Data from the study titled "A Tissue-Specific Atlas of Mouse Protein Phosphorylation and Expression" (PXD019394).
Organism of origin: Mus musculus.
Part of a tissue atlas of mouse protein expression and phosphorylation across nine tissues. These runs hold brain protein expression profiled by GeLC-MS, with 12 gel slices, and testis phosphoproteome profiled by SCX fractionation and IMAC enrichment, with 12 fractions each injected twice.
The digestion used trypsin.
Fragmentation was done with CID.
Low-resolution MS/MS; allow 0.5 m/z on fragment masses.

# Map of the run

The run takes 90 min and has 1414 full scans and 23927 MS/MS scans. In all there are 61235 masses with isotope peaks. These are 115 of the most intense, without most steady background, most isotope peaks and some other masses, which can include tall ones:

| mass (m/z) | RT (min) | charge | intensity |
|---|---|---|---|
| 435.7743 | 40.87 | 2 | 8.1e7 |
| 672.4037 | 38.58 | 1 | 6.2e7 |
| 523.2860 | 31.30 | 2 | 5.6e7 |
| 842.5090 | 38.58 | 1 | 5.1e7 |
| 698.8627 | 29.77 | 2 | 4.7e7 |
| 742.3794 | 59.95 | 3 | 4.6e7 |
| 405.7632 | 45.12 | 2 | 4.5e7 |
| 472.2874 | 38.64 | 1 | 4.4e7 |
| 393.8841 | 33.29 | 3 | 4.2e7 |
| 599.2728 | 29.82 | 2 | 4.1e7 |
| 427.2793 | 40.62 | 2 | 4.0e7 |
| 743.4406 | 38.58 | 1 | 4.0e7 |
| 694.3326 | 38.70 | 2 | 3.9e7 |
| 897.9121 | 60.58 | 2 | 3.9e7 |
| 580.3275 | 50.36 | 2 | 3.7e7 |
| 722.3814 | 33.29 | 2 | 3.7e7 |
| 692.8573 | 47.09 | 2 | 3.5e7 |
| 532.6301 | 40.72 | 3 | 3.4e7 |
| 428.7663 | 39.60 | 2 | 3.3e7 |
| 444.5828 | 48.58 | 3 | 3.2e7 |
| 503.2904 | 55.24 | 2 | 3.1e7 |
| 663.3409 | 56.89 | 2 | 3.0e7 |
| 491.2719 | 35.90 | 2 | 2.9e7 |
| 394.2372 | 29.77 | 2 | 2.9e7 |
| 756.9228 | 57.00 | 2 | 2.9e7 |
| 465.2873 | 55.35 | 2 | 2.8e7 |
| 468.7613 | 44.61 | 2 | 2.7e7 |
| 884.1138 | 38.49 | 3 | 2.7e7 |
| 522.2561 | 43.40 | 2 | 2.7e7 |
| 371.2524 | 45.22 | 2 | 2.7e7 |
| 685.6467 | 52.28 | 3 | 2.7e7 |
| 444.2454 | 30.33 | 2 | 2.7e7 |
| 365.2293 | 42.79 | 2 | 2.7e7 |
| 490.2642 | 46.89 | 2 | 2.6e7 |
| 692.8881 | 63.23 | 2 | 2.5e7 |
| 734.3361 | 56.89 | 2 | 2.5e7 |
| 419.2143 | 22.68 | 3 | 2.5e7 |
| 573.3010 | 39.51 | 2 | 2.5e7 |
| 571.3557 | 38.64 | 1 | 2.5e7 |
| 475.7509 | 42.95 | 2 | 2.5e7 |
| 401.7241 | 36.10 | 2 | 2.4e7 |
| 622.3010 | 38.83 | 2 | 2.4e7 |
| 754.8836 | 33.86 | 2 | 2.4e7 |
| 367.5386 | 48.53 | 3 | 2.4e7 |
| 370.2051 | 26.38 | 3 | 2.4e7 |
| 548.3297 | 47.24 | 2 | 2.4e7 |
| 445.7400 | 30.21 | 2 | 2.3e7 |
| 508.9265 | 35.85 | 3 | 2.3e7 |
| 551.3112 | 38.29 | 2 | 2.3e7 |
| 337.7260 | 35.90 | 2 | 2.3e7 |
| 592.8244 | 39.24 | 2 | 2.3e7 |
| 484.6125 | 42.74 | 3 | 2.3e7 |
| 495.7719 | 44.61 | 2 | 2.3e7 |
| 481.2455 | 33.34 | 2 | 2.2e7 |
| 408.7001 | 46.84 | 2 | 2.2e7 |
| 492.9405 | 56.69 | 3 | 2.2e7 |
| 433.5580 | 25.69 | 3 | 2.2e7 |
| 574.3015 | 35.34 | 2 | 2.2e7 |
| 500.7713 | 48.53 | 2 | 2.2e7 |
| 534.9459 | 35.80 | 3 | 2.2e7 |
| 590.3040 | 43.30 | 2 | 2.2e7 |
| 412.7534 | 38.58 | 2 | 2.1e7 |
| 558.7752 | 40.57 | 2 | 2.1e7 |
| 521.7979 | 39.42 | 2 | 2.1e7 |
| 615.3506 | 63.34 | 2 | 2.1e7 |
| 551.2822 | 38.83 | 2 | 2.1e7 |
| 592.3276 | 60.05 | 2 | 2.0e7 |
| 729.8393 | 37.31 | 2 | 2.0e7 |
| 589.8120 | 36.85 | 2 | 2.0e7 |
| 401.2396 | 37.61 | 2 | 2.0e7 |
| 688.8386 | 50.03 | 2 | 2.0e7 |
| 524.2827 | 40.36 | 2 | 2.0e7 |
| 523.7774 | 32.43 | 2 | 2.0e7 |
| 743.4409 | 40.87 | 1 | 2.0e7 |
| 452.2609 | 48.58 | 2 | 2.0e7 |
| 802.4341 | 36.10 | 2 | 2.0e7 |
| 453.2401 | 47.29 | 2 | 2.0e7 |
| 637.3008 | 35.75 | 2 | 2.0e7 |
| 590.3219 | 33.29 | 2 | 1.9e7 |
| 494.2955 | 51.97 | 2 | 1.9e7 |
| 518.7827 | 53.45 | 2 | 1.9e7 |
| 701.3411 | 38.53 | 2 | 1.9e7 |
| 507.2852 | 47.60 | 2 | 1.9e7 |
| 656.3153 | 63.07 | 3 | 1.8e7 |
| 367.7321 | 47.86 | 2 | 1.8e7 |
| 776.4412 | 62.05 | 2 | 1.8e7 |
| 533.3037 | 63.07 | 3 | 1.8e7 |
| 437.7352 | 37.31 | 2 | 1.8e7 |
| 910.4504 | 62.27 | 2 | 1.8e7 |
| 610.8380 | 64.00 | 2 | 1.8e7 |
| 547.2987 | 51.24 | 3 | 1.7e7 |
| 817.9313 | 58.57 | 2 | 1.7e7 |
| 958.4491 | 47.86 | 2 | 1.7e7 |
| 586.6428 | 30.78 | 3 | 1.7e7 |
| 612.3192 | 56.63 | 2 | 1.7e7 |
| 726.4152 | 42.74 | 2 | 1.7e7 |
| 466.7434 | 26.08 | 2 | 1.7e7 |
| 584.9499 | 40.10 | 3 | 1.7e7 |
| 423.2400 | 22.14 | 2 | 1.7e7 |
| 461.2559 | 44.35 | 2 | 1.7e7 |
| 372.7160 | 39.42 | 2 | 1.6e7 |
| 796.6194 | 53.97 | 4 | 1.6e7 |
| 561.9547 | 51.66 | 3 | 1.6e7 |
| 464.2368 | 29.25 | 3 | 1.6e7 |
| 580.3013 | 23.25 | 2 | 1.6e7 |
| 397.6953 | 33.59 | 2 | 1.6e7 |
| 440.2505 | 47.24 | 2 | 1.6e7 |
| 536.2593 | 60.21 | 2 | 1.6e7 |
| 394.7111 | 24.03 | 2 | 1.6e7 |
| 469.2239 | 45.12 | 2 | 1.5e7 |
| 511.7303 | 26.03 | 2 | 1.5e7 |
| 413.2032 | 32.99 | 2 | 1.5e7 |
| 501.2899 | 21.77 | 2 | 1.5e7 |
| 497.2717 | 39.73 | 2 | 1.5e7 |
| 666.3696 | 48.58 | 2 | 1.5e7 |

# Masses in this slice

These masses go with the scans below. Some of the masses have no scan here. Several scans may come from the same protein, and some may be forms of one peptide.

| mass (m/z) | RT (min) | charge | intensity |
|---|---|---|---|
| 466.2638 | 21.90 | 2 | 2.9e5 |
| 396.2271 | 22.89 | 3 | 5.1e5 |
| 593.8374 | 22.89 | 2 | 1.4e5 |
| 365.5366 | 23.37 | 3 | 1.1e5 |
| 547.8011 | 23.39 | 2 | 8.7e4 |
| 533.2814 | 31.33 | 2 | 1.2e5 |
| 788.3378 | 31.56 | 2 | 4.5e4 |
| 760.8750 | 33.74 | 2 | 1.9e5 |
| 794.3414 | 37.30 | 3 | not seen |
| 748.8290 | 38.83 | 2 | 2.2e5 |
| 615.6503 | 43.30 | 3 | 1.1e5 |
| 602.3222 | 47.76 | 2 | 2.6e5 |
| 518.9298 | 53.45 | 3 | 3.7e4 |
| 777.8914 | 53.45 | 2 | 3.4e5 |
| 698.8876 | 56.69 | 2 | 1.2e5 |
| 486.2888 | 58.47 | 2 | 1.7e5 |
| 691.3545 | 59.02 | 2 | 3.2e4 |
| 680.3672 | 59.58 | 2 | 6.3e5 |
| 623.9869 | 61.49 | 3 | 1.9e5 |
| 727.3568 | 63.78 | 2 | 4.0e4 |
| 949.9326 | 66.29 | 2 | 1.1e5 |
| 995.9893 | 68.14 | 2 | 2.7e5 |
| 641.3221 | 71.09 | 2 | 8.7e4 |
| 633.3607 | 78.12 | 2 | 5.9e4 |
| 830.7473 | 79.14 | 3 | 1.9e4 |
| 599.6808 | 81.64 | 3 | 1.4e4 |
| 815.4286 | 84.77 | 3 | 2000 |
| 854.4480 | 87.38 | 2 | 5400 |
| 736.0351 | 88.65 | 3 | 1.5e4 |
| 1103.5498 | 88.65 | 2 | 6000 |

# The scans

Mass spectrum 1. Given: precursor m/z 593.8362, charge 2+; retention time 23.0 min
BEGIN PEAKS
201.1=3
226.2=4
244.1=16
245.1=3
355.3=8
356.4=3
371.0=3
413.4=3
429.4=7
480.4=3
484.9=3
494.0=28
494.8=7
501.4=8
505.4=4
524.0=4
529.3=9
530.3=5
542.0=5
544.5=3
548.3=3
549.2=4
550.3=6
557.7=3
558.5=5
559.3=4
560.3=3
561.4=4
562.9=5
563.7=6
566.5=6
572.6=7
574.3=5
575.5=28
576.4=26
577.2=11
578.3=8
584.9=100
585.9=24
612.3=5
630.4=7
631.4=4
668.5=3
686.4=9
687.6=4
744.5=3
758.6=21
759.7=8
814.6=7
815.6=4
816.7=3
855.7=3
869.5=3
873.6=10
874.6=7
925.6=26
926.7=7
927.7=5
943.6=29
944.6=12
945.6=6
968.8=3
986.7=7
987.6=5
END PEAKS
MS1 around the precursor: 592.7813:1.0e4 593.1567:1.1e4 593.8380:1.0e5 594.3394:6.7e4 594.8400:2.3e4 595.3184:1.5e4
Possible peptides:
* SLIDKEKEPK - 99%
Fragment matches: 244.1: y2+, 501.4: y4+, 630.4: y5+, 758.6: y6+, 873.6: y7+, 986.7: y8+, 494.0: y8++, 429.4: b4+, 686.4: b6+, 814.6: b7+, 943.6: b8+, 355.3: y3-H2O+, 668.5: b6-H2O+, 925.6: b8-H2O+, 584.9: precursor-H2O++, 631.4: y5+ iso1, 759.7: y6+ iso1, 815.6: b7+ iso1, 944.6: b8+ iso1, 987.6: y8+ iso1

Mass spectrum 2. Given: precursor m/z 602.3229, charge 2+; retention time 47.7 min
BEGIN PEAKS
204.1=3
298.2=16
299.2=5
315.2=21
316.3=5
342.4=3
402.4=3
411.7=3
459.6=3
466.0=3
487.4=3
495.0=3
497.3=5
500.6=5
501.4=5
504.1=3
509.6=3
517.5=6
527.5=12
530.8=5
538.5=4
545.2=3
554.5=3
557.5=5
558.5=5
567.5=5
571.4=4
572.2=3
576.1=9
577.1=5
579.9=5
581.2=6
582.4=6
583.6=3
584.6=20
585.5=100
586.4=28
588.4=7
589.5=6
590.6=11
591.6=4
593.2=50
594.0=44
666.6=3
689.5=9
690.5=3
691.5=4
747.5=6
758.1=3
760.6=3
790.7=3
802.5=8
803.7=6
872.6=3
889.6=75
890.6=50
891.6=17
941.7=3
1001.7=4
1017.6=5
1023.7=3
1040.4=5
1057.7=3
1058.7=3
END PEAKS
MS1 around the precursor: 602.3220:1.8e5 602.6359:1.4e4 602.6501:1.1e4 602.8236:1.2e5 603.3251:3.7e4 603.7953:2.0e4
Possible peptides:
* WQSLTENVVK - 99%
Fragment matches: 689.5: y6+, 802.5: y7+, 889.6: y8+, 1017.6: y9+, 315.2: b2+, 1057.7: b9+, 571.4: y5-NH3+, 872.6: y8-NH3+, 298.2: b2-NH3+, 497.3: b4-H2O+, 487.4: a4+, 593.2: precursor-H2O++, 690.5: y6+ iso1, 890.6: y8+ iso1

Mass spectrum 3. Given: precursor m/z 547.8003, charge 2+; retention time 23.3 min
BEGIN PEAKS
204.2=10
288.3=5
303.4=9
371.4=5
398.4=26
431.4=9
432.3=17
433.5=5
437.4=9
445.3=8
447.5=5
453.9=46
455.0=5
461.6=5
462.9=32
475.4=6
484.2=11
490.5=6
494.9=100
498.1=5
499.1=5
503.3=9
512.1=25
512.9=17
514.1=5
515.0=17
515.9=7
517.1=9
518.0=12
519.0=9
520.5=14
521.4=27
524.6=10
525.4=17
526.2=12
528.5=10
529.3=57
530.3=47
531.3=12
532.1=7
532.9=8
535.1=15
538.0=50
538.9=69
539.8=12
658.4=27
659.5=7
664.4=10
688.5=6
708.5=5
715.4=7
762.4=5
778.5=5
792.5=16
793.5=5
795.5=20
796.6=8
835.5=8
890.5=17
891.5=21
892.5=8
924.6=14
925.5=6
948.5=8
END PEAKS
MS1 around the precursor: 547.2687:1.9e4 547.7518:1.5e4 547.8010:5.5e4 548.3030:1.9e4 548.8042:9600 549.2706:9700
Possible peptides:
* AVEHNIQVGK - 99%
Fragment matches: 204.2: y2+, 303.4: y3+, 431.4: y4+, 658.4: y6+, 795.5: y7+, 398.4: y7++, 924.6: y8+, 462.9: y8++, 437.4: b4+, 664.4: b6+, 792.5: b7+, 891.5: b8+, 948.5: b9+, 778.5: y7-NH3+, 453.9: y8-H2O++, 538.9: precursor-H2O++, 659.5: y6+ iso1, 793.5: b7+ iso1, 796.6: y7+ iso1, 892.5: b8+ iso1, 925.5: y8+ iso1

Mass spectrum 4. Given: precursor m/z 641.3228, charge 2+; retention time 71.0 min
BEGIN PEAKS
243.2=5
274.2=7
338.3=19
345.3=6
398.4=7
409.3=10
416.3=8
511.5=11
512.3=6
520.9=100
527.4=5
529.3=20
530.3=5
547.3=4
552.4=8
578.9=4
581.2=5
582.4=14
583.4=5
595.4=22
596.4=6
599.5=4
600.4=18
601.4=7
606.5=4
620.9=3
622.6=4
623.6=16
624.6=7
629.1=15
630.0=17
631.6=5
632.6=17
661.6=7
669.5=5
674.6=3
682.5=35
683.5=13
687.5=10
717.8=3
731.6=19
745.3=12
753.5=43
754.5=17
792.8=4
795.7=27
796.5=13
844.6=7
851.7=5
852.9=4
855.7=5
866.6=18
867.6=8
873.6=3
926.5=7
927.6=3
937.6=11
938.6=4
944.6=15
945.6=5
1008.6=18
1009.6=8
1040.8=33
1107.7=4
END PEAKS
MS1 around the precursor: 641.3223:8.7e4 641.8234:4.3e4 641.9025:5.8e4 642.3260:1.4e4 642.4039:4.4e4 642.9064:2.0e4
Possible peptides:
* SWAALASWAYR - 99%
Fragment matches: 338.3: y2+, 409.3: y3+, 595.4: y4+, 682.5: y5+, 753.5: y6+, 866.6: y7+, 937.6: y8+, 1008.6: y9+, 274.2: b2+, 345.3: b3+, 416.3: b4+, 529.3: b5+, 600.4: b6+, 687.5: b7+, 873.6: b8+, 944.6: b9+, 1107.7: b10+, 398.4: b4-H2O+, 582.4: b6-H2O+, 669.5: b7-H2O+, 926.5: b9-H2O+, 632.6: precursor-H2O++, 530.3: b5+ iso1, 583.4: b6-H2O+ iso1, 596.4: y4+ iso1, 601.4: b6+ iso1, 683.5: y5+ iso1, 754.5: y6+ iso1, 867.6: y7+ iso1, 927.6: b9-H2O+ iso1, 938.6: y8+ iso1, 945.6: b9+ iso1, 1009.6: y9+ iso1

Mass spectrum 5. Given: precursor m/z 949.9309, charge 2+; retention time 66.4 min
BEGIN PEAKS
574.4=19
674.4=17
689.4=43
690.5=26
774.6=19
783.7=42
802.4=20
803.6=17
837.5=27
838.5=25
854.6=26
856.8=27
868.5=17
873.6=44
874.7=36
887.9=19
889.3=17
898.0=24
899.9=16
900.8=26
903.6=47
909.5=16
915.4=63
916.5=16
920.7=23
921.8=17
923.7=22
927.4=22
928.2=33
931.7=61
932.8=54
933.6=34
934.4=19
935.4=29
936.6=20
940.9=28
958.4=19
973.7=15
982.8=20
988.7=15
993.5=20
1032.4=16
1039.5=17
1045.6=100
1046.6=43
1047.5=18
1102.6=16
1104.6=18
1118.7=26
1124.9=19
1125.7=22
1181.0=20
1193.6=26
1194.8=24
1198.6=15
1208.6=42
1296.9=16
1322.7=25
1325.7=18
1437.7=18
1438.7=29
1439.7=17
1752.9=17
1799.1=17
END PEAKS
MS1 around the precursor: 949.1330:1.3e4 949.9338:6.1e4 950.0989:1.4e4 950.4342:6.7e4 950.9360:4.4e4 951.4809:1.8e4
Possible peptides:
* WFQDNYGDAIDNALEK - 99%
Fragment matches: 574.4: y5+, 689.4: y6+, 802.4: y7+, 873.6: y8+, 988.7: y9+, 1045.6: y10+, 1208.6: y11+, 1322.7: y12+, 1437.7: y13+, 783.7: y14++, 854.6: b6+, 1325.7: b11+, 1752.9: b15+, 674.4: b5-NH3+, 837.5: b6-NH3+, 1193.6: b10-NH3+, 940.9: precursor-H2O++, 1046.6: y10+ iso1, 1194.8: b10-NH3+ iso1

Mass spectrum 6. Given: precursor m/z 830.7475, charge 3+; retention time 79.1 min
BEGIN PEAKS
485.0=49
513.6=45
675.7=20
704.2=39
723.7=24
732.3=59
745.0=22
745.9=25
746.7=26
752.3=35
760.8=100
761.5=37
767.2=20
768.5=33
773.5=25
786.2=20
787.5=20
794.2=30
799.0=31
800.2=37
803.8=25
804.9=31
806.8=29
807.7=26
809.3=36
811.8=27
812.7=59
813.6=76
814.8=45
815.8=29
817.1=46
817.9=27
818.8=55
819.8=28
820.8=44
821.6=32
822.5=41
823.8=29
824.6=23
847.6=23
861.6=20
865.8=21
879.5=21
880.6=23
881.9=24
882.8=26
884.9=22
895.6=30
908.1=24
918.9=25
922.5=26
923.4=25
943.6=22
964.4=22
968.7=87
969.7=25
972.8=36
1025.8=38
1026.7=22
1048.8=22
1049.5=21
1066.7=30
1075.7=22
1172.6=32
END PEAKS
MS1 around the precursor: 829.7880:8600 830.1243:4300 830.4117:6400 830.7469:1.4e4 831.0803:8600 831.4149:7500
Possible peptides:
* QLISSC[+57.0215]PWLSELDENATEGVIK as its M+1 isotope - 45%
Fragment matches: 1075.7: y10+, 786.2: b7+, 1172.6: b10+, 922.5: b16++, 972.8: b17++

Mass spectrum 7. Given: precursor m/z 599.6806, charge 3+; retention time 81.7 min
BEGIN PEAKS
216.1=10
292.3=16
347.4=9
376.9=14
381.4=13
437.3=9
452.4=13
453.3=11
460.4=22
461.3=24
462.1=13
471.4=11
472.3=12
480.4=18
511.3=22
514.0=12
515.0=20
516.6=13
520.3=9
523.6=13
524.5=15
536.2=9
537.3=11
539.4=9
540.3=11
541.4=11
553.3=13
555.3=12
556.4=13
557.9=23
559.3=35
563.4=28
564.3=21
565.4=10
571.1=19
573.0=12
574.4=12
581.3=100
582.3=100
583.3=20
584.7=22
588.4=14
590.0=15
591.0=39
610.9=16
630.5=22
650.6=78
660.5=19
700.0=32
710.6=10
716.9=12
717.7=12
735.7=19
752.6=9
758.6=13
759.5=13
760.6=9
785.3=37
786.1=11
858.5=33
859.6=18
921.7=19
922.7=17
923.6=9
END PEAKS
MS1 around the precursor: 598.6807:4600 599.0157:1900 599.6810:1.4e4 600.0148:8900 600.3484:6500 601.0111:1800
Possible peptides:
* EVVAVAHAVYQAVLSLK - 99%
Fragment matches: 347.4: y3+, 460.4: y4+, 559.3: y5+, 630.5: y6+, 758.6: y7+, 921.7: y8+, 650.6: y12++, 700.0: y13++, 735.7: y14++, 785.3: y15++, 520.3: b10++, 584.7: b11++, 858.5: b9-H2O+, 859.6: b9-H2O+ iso1

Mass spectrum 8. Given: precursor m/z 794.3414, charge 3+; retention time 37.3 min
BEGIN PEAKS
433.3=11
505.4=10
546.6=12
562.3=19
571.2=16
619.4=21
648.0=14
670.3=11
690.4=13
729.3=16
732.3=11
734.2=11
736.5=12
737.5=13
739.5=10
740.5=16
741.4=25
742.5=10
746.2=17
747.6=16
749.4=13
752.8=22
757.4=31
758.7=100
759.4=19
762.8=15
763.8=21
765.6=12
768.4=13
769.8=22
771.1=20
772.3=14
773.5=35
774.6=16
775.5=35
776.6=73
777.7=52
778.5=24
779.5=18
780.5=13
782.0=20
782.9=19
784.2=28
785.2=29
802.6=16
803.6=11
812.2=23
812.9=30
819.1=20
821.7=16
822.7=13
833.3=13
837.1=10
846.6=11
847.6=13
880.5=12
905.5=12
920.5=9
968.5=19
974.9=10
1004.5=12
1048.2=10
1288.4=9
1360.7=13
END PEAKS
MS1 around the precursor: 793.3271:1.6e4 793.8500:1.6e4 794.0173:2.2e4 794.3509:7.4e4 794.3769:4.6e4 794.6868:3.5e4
Possible peptides:
* LN[+0.9840]QSGASVGTDEESDVTQEEER - 25%
* LNQ[+0.9840]SGASVGTDEESDVTQEEER - 5%
* LNQSGASVGTDEESDVTQ[+0.9840]EEER - 5%
* LNQSGASVGTDEESDVTQEEER as its M+1 isotope - 5%
Fragment matches under the best match: 433.3: y3+, 562.3: y4+, 690.4: y5+, 784.2: y13++, 812.2: y14++, 905.5: y16++, 746.2: b15++, 846.6: b17++, 974.9: b19++, 741.4: b8-NH3+, 737.5: b15-H2O++, 742.5: b8-NH3+ iso1

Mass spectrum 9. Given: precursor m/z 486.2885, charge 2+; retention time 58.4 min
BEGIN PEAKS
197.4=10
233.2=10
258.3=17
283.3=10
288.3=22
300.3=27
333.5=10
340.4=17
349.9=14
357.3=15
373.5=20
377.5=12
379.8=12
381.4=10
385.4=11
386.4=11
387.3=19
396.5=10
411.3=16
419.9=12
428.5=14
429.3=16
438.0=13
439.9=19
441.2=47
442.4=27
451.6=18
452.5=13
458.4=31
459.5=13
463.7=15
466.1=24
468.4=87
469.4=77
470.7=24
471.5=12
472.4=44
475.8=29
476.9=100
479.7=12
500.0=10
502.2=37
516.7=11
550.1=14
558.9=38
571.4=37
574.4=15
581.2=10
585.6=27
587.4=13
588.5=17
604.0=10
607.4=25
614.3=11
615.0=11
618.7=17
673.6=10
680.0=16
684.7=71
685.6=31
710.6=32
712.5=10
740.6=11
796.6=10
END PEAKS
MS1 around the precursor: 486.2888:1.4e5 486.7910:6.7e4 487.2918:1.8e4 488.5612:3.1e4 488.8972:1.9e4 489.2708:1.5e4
Possible peptides:
* KMPLDVLR - 90%
Fragment matches: 288.3: y2+, 387.3: y3+, 502.2: y4+, 712.5: y6+, 357.3: b3+, 684.7: b6+, 340.4: b3-NH3+, 476.9: precursor-H2O++, 685.6: b6+ iso1

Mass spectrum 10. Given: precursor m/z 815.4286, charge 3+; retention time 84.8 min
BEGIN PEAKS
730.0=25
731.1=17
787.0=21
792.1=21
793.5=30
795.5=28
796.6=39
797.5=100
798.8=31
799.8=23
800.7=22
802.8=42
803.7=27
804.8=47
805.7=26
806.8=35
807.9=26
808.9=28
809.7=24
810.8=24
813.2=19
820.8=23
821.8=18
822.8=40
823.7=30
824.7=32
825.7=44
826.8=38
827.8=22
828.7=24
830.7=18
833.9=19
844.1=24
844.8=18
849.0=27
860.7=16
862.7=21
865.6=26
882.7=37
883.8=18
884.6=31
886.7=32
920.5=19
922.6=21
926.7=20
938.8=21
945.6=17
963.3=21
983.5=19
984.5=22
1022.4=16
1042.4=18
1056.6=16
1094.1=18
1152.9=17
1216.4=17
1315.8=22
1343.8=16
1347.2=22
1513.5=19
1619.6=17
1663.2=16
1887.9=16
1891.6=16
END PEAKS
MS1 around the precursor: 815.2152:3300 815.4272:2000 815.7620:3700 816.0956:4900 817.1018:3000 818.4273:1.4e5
Possible peptides: unidentified

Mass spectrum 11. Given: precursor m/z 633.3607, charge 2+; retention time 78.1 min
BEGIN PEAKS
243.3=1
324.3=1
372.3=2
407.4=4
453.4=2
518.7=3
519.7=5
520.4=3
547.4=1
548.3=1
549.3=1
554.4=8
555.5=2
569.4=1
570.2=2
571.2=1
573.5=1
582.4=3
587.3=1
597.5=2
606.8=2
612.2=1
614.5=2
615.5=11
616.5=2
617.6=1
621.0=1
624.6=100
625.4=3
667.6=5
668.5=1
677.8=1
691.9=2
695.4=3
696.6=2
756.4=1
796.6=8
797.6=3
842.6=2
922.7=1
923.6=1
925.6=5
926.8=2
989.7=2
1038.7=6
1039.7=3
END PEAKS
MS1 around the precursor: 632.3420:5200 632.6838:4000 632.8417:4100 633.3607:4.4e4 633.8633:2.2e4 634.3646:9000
Possible peptides:
* QVLEEIFFLK - 99%
Fragment matches: 407.4: y3+, 554.4: y4+, 667.6: y5+, 796.6: y6+, 925.6: y7+, 1038.7: y8+, 582.4: b5-NH3+, 695.4: b6-NH3+, 624.6: precursor-H2O++, 555.5: y4+ iso1, 668.5: y5+ iso1, 696.6: b6-NH3+ iso1, 797.6: y6+ iso1, 926.8: y7+ iso1, 1039.7: y8+ iso1

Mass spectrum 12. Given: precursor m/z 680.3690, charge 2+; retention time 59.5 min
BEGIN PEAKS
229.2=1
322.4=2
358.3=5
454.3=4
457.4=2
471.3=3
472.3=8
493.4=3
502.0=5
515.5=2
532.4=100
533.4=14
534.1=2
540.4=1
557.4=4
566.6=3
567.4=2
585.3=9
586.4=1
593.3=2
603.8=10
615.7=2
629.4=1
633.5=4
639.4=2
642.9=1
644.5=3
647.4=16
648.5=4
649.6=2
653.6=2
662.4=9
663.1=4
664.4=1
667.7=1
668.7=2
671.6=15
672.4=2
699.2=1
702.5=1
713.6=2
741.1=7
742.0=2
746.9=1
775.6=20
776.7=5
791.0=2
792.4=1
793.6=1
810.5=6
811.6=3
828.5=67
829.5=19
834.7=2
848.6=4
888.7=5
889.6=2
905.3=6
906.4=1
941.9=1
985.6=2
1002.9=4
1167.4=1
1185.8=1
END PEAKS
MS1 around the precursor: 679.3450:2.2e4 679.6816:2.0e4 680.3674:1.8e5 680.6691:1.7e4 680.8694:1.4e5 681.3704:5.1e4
Possible peptides:
* DLTSDDQIVLLK - 85%
Fragment matches: 585.3: y5+, 828.5: y7+, 566.6: y10++, 532.4: b5+, 647.4: b6+, 775.6: b7+, 888.7: b8+, 454.3: y4-H2O+, 472.3: y4+ or y8++, 671.6: precursor-H2O++, 533.4: b5+ iso1, 586.4: y5+ iso1, 648.5: b6+ iso1, 776.7: b7+ iso1, 829.5: y7+ iso1, 889.6: b8+ iso1

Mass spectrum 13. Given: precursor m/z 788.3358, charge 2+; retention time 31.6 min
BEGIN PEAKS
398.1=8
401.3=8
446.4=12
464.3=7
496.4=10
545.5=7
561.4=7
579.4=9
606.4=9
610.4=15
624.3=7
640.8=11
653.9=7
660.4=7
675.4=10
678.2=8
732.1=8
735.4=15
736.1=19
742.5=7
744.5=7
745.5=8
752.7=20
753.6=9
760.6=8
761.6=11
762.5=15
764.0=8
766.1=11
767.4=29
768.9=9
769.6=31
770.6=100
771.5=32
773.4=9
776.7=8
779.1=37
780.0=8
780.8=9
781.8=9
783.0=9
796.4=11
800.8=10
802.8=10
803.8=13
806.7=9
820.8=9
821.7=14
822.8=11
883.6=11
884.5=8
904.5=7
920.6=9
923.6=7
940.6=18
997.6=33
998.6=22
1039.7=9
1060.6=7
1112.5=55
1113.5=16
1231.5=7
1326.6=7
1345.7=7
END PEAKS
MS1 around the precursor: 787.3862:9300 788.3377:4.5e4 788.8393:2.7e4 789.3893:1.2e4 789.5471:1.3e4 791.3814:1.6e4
Possible peptides:
* GGYSVN[+0.9840]GGSGENTYGR - 99%
Fragment matches: 496.4: y4+, 610.4: y5+, 796.4: y7+, 883.6: y8+, 940.6: y9+, 997.6: y10+, 1112.5: y11+, 606.4: y12++, 464.3: b5+, 579.4: b6+, 923.6: y9-NH3+, 446.4: b5-H2O+, 561.4: b6-H2O+, 675.4: b8-H2O+, 1326.6: b14-H2O+, 779.1: precursor-H2O++, 884.5: y8+ iso1, 998.6: y10+ iso1, 1113.5: y11+ iso1

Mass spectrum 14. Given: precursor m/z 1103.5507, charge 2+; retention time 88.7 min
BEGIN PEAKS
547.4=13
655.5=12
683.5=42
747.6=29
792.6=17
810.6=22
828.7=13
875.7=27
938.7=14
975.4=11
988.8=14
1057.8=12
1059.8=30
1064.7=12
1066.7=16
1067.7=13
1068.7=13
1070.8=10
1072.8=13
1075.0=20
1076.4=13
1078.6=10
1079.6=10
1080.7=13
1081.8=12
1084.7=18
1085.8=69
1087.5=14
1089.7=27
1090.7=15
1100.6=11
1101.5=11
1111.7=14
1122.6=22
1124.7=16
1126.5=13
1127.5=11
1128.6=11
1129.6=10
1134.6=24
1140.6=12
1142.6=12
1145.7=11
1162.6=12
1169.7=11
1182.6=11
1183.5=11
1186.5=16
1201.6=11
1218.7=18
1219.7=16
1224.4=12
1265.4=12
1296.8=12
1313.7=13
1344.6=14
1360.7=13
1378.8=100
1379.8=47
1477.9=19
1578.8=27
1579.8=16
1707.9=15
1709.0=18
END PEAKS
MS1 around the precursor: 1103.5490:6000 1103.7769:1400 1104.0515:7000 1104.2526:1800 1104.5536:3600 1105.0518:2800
Possible peptides:
* EQQIETVC[+57.0215]ETIQSLVDSVK - 99%
Fragment matches: 547.4: y5+, 747.6: y7+, 875.7: y8+, 1089.7: y10+, 1378.8: y12+, 1477.9: y13+, 1578.8: y14+, 1707.9: y15+, 1360.7: y12-H2O+, 810.6: b7-H2O+, 1100.6: b9-NH3+, 1201.6: b10-NH3+, 1313.7: b11-H2O+, 1218.7: b10+ or y11+, 1090.7: y10+ iso1, 1379.8: y12+ iso1, 1579.8: y14+ iso1, 1709.0: y15+ iso1

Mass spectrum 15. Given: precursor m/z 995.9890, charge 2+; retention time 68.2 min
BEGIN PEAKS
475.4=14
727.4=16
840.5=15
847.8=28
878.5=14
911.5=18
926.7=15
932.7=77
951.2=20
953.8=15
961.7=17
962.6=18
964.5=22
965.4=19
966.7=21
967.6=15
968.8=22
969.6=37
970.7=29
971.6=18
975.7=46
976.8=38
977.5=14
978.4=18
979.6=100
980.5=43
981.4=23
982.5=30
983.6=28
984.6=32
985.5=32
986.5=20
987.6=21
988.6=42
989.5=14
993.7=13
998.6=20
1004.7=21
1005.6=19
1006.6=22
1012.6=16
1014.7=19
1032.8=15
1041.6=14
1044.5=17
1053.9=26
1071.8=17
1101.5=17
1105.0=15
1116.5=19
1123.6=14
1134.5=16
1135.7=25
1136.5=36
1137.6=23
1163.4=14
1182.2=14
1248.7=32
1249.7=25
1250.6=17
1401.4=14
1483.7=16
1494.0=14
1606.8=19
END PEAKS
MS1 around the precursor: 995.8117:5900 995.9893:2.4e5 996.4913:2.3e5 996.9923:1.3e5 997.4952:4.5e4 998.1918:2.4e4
Possible peptides: none found

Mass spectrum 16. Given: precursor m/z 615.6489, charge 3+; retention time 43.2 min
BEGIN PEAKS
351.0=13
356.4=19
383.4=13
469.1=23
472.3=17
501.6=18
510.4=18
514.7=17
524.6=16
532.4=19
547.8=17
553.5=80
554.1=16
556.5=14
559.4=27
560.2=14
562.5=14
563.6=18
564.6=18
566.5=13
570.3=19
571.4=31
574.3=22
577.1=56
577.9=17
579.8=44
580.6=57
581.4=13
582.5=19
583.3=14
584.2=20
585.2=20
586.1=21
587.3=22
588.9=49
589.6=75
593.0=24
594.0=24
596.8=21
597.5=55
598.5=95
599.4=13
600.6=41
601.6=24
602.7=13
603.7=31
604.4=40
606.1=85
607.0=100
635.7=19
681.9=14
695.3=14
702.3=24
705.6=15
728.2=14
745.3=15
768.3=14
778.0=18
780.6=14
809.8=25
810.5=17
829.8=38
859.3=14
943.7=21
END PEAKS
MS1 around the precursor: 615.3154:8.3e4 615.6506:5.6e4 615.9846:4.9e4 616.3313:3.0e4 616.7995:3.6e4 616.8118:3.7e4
Possible peptides: no confident match

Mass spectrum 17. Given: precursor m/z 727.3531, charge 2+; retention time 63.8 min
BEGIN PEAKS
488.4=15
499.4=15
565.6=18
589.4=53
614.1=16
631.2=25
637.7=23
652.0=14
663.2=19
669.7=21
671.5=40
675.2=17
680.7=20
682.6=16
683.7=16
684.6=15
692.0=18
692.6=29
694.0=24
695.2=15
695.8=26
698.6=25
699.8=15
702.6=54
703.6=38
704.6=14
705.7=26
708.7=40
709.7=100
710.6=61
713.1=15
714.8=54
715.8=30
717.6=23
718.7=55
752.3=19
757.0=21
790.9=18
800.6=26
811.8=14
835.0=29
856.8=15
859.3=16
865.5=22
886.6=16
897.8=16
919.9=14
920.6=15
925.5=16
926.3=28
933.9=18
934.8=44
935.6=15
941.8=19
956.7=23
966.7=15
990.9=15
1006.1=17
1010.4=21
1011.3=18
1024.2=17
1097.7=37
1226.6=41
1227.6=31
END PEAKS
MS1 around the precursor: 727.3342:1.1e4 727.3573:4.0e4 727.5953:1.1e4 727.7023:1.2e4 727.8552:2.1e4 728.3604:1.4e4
Possible peptides: no confident match

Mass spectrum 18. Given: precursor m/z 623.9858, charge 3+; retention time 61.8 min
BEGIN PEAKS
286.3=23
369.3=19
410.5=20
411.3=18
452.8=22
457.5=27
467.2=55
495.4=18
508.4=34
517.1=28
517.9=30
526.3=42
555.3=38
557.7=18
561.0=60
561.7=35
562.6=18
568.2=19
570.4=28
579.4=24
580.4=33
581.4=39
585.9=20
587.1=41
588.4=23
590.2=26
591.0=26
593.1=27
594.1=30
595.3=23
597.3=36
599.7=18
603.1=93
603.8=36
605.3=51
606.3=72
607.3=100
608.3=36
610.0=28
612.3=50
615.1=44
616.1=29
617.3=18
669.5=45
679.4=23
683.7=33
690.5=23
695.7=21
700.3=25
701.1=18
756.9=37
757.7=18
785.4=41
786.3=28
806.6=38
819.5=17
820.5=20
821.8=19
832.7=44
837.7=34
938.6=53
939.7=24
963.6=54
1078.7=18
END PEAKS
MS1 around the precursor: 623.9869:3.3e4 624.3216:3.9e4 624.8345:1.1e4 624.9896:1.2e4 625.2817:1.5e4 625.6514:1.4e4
Possible peptides: no confident match

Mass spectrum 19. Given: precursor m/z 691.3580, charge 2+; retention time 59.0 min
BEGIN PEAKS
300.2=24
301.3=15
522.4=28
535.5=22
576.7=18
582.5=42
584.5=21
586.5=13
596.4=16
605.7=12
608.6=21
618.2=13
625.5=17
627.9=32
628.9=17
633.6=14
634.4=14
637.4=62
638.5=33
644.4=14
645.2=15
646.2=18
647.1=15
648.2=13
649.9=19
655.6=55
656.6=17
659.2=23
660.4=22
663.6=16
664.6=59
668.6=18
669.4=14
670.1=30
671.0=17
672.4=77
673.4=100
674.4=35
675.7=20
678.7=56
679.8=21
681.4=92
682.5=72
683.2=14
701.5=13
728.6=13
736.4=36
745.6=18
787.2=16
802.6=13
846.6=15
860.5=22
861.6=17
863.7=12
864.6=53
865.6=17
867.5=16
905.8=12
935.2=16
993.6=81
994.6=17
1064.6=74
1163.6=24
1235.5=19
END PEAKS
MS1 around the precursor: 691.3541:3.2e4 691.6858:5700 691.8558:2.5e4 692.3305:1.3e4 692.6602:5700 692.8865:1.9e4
Possible peptides:
* MSVAEQVDYVIK - 99%
Fragment matches: 522.4: y4+, 637.4: y5+, 736.4: y6+, 864.6: y7+, 993.6: y8+, 1064.6: y9+, 1163.6: y10+, 582.5: y10++, 646.2: b6+, 860.5: b8+, 1235.5: b11+, 300.2: b3-H2O+, 638.5: y5+ iso1, 865.6: y7+ iso1, 994.6: y8+ iso1

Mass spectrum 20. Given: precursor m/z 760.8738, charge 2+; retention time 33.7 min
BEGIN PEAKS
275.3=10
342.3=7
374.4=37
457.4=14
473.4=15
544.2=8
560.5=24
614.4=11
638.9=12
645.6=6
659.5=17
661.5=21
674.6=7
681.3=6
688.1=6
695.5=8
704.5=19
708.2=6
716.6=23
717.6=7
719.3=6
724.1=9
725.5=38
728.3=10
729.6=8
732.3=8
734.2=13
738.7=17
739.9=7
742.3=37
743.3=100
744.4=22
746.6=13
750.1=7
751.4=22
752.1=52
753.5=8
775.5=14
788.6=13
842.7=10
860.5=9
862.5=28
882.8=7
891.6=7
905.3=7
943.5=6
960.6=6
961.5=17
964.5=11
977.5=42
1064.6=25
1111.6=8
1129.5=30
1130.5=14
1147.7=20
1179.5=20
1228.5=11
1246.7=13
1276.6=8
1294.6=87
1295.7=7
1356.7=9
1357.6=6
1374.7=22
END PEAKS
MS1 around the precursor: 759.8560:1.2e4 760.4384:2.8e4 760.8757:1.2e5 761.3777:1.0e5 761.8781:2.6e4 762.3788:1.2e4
Possible peptides:
* ILDDSDSNTSVVQK - 99%
Fragment matches: 275.3: y2+, 374.4: y3+, 473.4: y4+, 560.5: y5+, 661.5: y6+, 775.5: y7+, 862.5: y8+, 977.5: y9+, 1064.6: y10+, 1179.5: y11+, 1294.6: y12+, 704.5: y13++, 342.3: b3+, 457.4: b4+, 544.2: b5+, 659.5: b6+, 746.6: b7+, 860.5: b8+, 961.5: b9+, 1147.7: b11+, 1246.7: b12+, 1374.7: b13+, 960.6: y9-NH3+, 1276.6: y12-H2O+, 695.5: y13-H2O++, 728.3: b7-H2O+, 943.5: b9-H2O+, 1129.5: b11-H2O+, 1228.5: b12-H2O+, 1356.7: b13-H2O+, 752.1: precursor-H2O++, 1130.5: b11-H2O+ iso1, 1295.7: y12+ iso1

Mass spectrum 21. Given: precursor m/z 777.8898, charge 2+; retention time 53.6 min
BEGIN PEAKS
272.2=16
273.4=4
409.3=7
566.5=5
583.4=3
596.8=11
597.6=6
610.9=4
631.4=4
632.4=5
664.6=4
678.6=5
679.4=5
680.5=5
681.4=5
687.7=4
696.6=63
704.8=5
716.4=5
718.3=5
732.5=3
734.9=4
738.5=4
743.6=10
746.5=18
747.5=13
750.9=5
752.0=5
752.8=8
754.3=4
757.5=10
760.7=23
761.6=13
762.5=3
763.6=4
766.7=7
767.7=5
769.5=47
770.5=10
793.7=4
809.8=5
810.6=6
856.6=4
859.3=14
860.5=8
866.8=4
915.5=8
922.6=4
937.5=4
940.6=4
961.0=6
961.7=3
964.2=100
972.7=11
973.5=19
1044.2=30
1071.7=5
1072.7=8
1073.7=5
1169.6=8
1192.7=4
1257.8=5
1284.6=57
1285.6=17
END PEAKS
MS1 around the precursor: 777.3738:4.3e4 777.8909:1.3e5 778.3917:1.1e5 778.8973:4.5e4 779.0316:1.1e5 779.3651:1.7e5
Possible peptides:
* LNAGQVLLDEDDPR - 99%
Fragment matches: 272.2: y2+, 631.4: y5+, 746.5: y6+, 859.3: y7+, 972.7: y8+, 1071.7: y9+, 664.6: y12++, 583.4: b6+, 696.6: b7+, 809.8: b8+, 566.5: b6-NH3+, 678.6: b7-H2O+, 679.4: b7-NH3+, 860.5: y7+ iso1

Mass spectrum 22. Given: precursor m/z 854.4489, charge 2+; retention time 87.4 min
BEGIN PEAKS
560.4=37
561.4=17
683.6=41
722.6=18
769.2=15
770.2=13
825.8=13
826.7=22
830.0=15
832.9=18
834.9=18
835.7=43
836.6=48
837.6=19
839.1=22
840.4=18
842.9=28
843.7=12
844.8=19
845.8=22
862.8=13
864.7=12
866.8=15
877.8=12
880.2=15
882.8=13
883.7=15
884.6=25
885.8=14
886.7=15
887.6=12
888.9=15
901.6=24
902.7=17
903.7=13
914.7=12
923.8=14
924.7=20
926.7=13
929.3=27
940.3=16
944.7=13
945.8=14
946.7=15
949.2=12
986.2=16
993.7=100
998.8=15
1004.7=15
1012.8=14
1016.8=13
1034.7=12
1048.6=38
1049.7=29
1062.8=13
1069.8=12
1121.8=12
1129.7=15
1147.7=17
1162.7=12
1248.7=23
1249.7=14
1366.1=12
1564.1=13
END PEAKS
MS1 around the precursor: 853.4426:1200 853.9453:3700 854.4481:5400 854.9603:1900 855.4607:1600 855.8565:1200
Possible peptides: no confident match

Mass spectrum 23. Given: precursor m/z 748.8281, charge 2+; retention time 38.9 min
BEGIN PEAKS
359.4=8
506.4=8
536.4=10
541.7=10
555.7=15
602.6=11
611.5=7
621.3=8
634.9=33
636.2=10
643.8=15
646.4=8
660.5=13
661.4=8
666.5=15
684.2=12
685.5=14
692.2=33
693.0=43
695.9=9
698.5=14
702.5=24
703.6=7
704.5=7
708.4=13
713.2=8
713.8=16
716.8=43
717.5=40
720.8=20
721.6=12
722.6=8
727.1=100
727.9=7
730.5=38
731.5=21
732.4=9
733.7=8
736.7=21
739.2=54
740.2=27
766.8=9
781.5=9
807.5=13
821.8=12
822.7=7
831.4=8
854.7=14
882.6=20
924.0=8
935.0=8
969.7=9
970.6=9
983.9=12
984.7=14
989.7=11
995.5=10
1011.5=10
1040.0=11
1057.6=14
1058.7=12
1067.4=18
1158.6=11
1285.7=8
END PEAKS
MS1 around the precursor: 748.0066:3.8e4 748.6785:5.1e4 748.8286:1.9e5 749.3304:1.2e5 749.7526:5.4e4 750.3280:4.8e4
Possible peptides:
* LPQM[+15.9949]ETDC[+57.0215]FSPR - 99%
Fragment matches: 359.4: y3+, 666.5: y5+, 781.5: y6+, 882.6: y7+, 1011.5: y8+, 1158.6: y9+, 692.2: y11++, 831.4: b7+, 634.9: y10-H2O++, 698.5: b6-H2O+

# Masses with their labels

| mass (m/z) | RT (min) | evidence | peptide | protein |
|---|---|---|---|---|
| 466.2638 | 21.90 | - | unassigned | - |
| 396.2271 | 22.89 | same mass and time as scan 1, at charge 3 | SLIDKEKEPK | Vcan |
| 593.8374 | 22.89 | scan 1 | SLIDKEKEPK | Vcan |
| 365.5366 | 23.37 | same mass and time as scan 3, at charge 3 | AVEHNIQVGK | Smg1 |
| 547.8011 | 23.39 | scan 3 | AVEHNIQVGK | Smg1 |
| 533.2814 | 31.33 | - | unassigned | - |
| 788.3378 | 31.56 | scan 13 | GGYSVN[+0.9840]GGSGENTYGR | Smg1 |
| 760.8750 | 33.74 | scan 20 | ILDDSDSNTSVVQK | Ranbp2 |
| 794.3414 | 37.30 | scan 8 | LN[+0.9840]QSGASVGTDEESDVTQEEER (only a guess) | Ranbp2, if the peptide is right |
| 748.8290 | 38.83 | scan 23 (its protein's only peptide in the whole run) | LPQM[+15.9949]ETDC[+57.0215]FSPR | Ubr4 (rests on one peptide) |
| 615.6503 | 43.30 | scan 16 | unassigned | - |
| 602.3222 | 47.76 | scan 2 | WQSLTENVVK | Smg1 |
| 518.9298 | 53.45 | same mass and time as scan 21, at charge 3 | LNAGQVLLDEDDPR | Smg1 |
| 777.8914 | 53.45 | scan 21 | LNAGQVLLDEDDPR | Smg1 |
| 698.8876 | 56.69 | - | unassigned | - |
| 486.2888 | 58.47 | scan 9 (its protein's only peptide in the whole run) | KMPLDVLR | Rab12 (rests on one peptide) |
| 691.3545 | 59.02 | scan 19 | MSVAEQVDYVIK | Smg1 |
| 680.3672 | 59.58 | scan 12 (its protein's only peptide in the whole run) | DLTSDDQIVLLK | Vdr (rests on one peptide) |
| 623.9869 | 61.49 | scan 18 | unassigned | - |
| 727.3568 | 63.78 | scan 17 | unassigned | - |
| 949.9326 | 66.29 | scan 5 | WFQDNYGDAIDNALEK | Smg1 |
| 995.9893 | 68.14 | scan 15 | unassigned | - |
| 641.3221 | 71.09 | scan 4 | SWAALASWAYR | Smg1 |
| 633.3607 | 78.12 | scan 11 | QVLEEIFFLK | Smg1 |
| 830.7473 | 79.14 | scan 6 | QLISSC[+57.0215]PWLSELDENATEGVIK as its M+1 isotope (only a guess) | Smg1, if the peptide is right |
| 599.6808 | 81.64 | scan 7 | EVVAVAHAVYQAVLSLK | Smg1 |
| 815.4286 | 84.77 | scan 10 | unassigned | - |
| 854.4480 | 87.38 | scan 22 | unassigned | - |
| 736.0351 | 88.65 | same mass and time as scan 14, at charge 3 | EQQIETVC[+57.0215]ETIQSLVDSVK | Smg1 |
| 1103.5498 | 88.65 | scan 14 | EQQIETVC[+57.0215]ETIQSLVDSVK | Smg1 |

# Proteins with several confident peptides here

- Scans 2, 3, 4, 5, 7, 11, 13, 14, 19 and 21: 10 peptides of Serine/threonine-protein kinase SMG1 (Smg1, Q8BKX6). These scans cover residues 84-99, 538-554, 1311-1320, 1616-1626, 1755-1768, 2037-2052, 3013-3022, 3139-3148, 3391-3409 and 3628-3639 of its 3658 residues. Scan 6 may belong here too.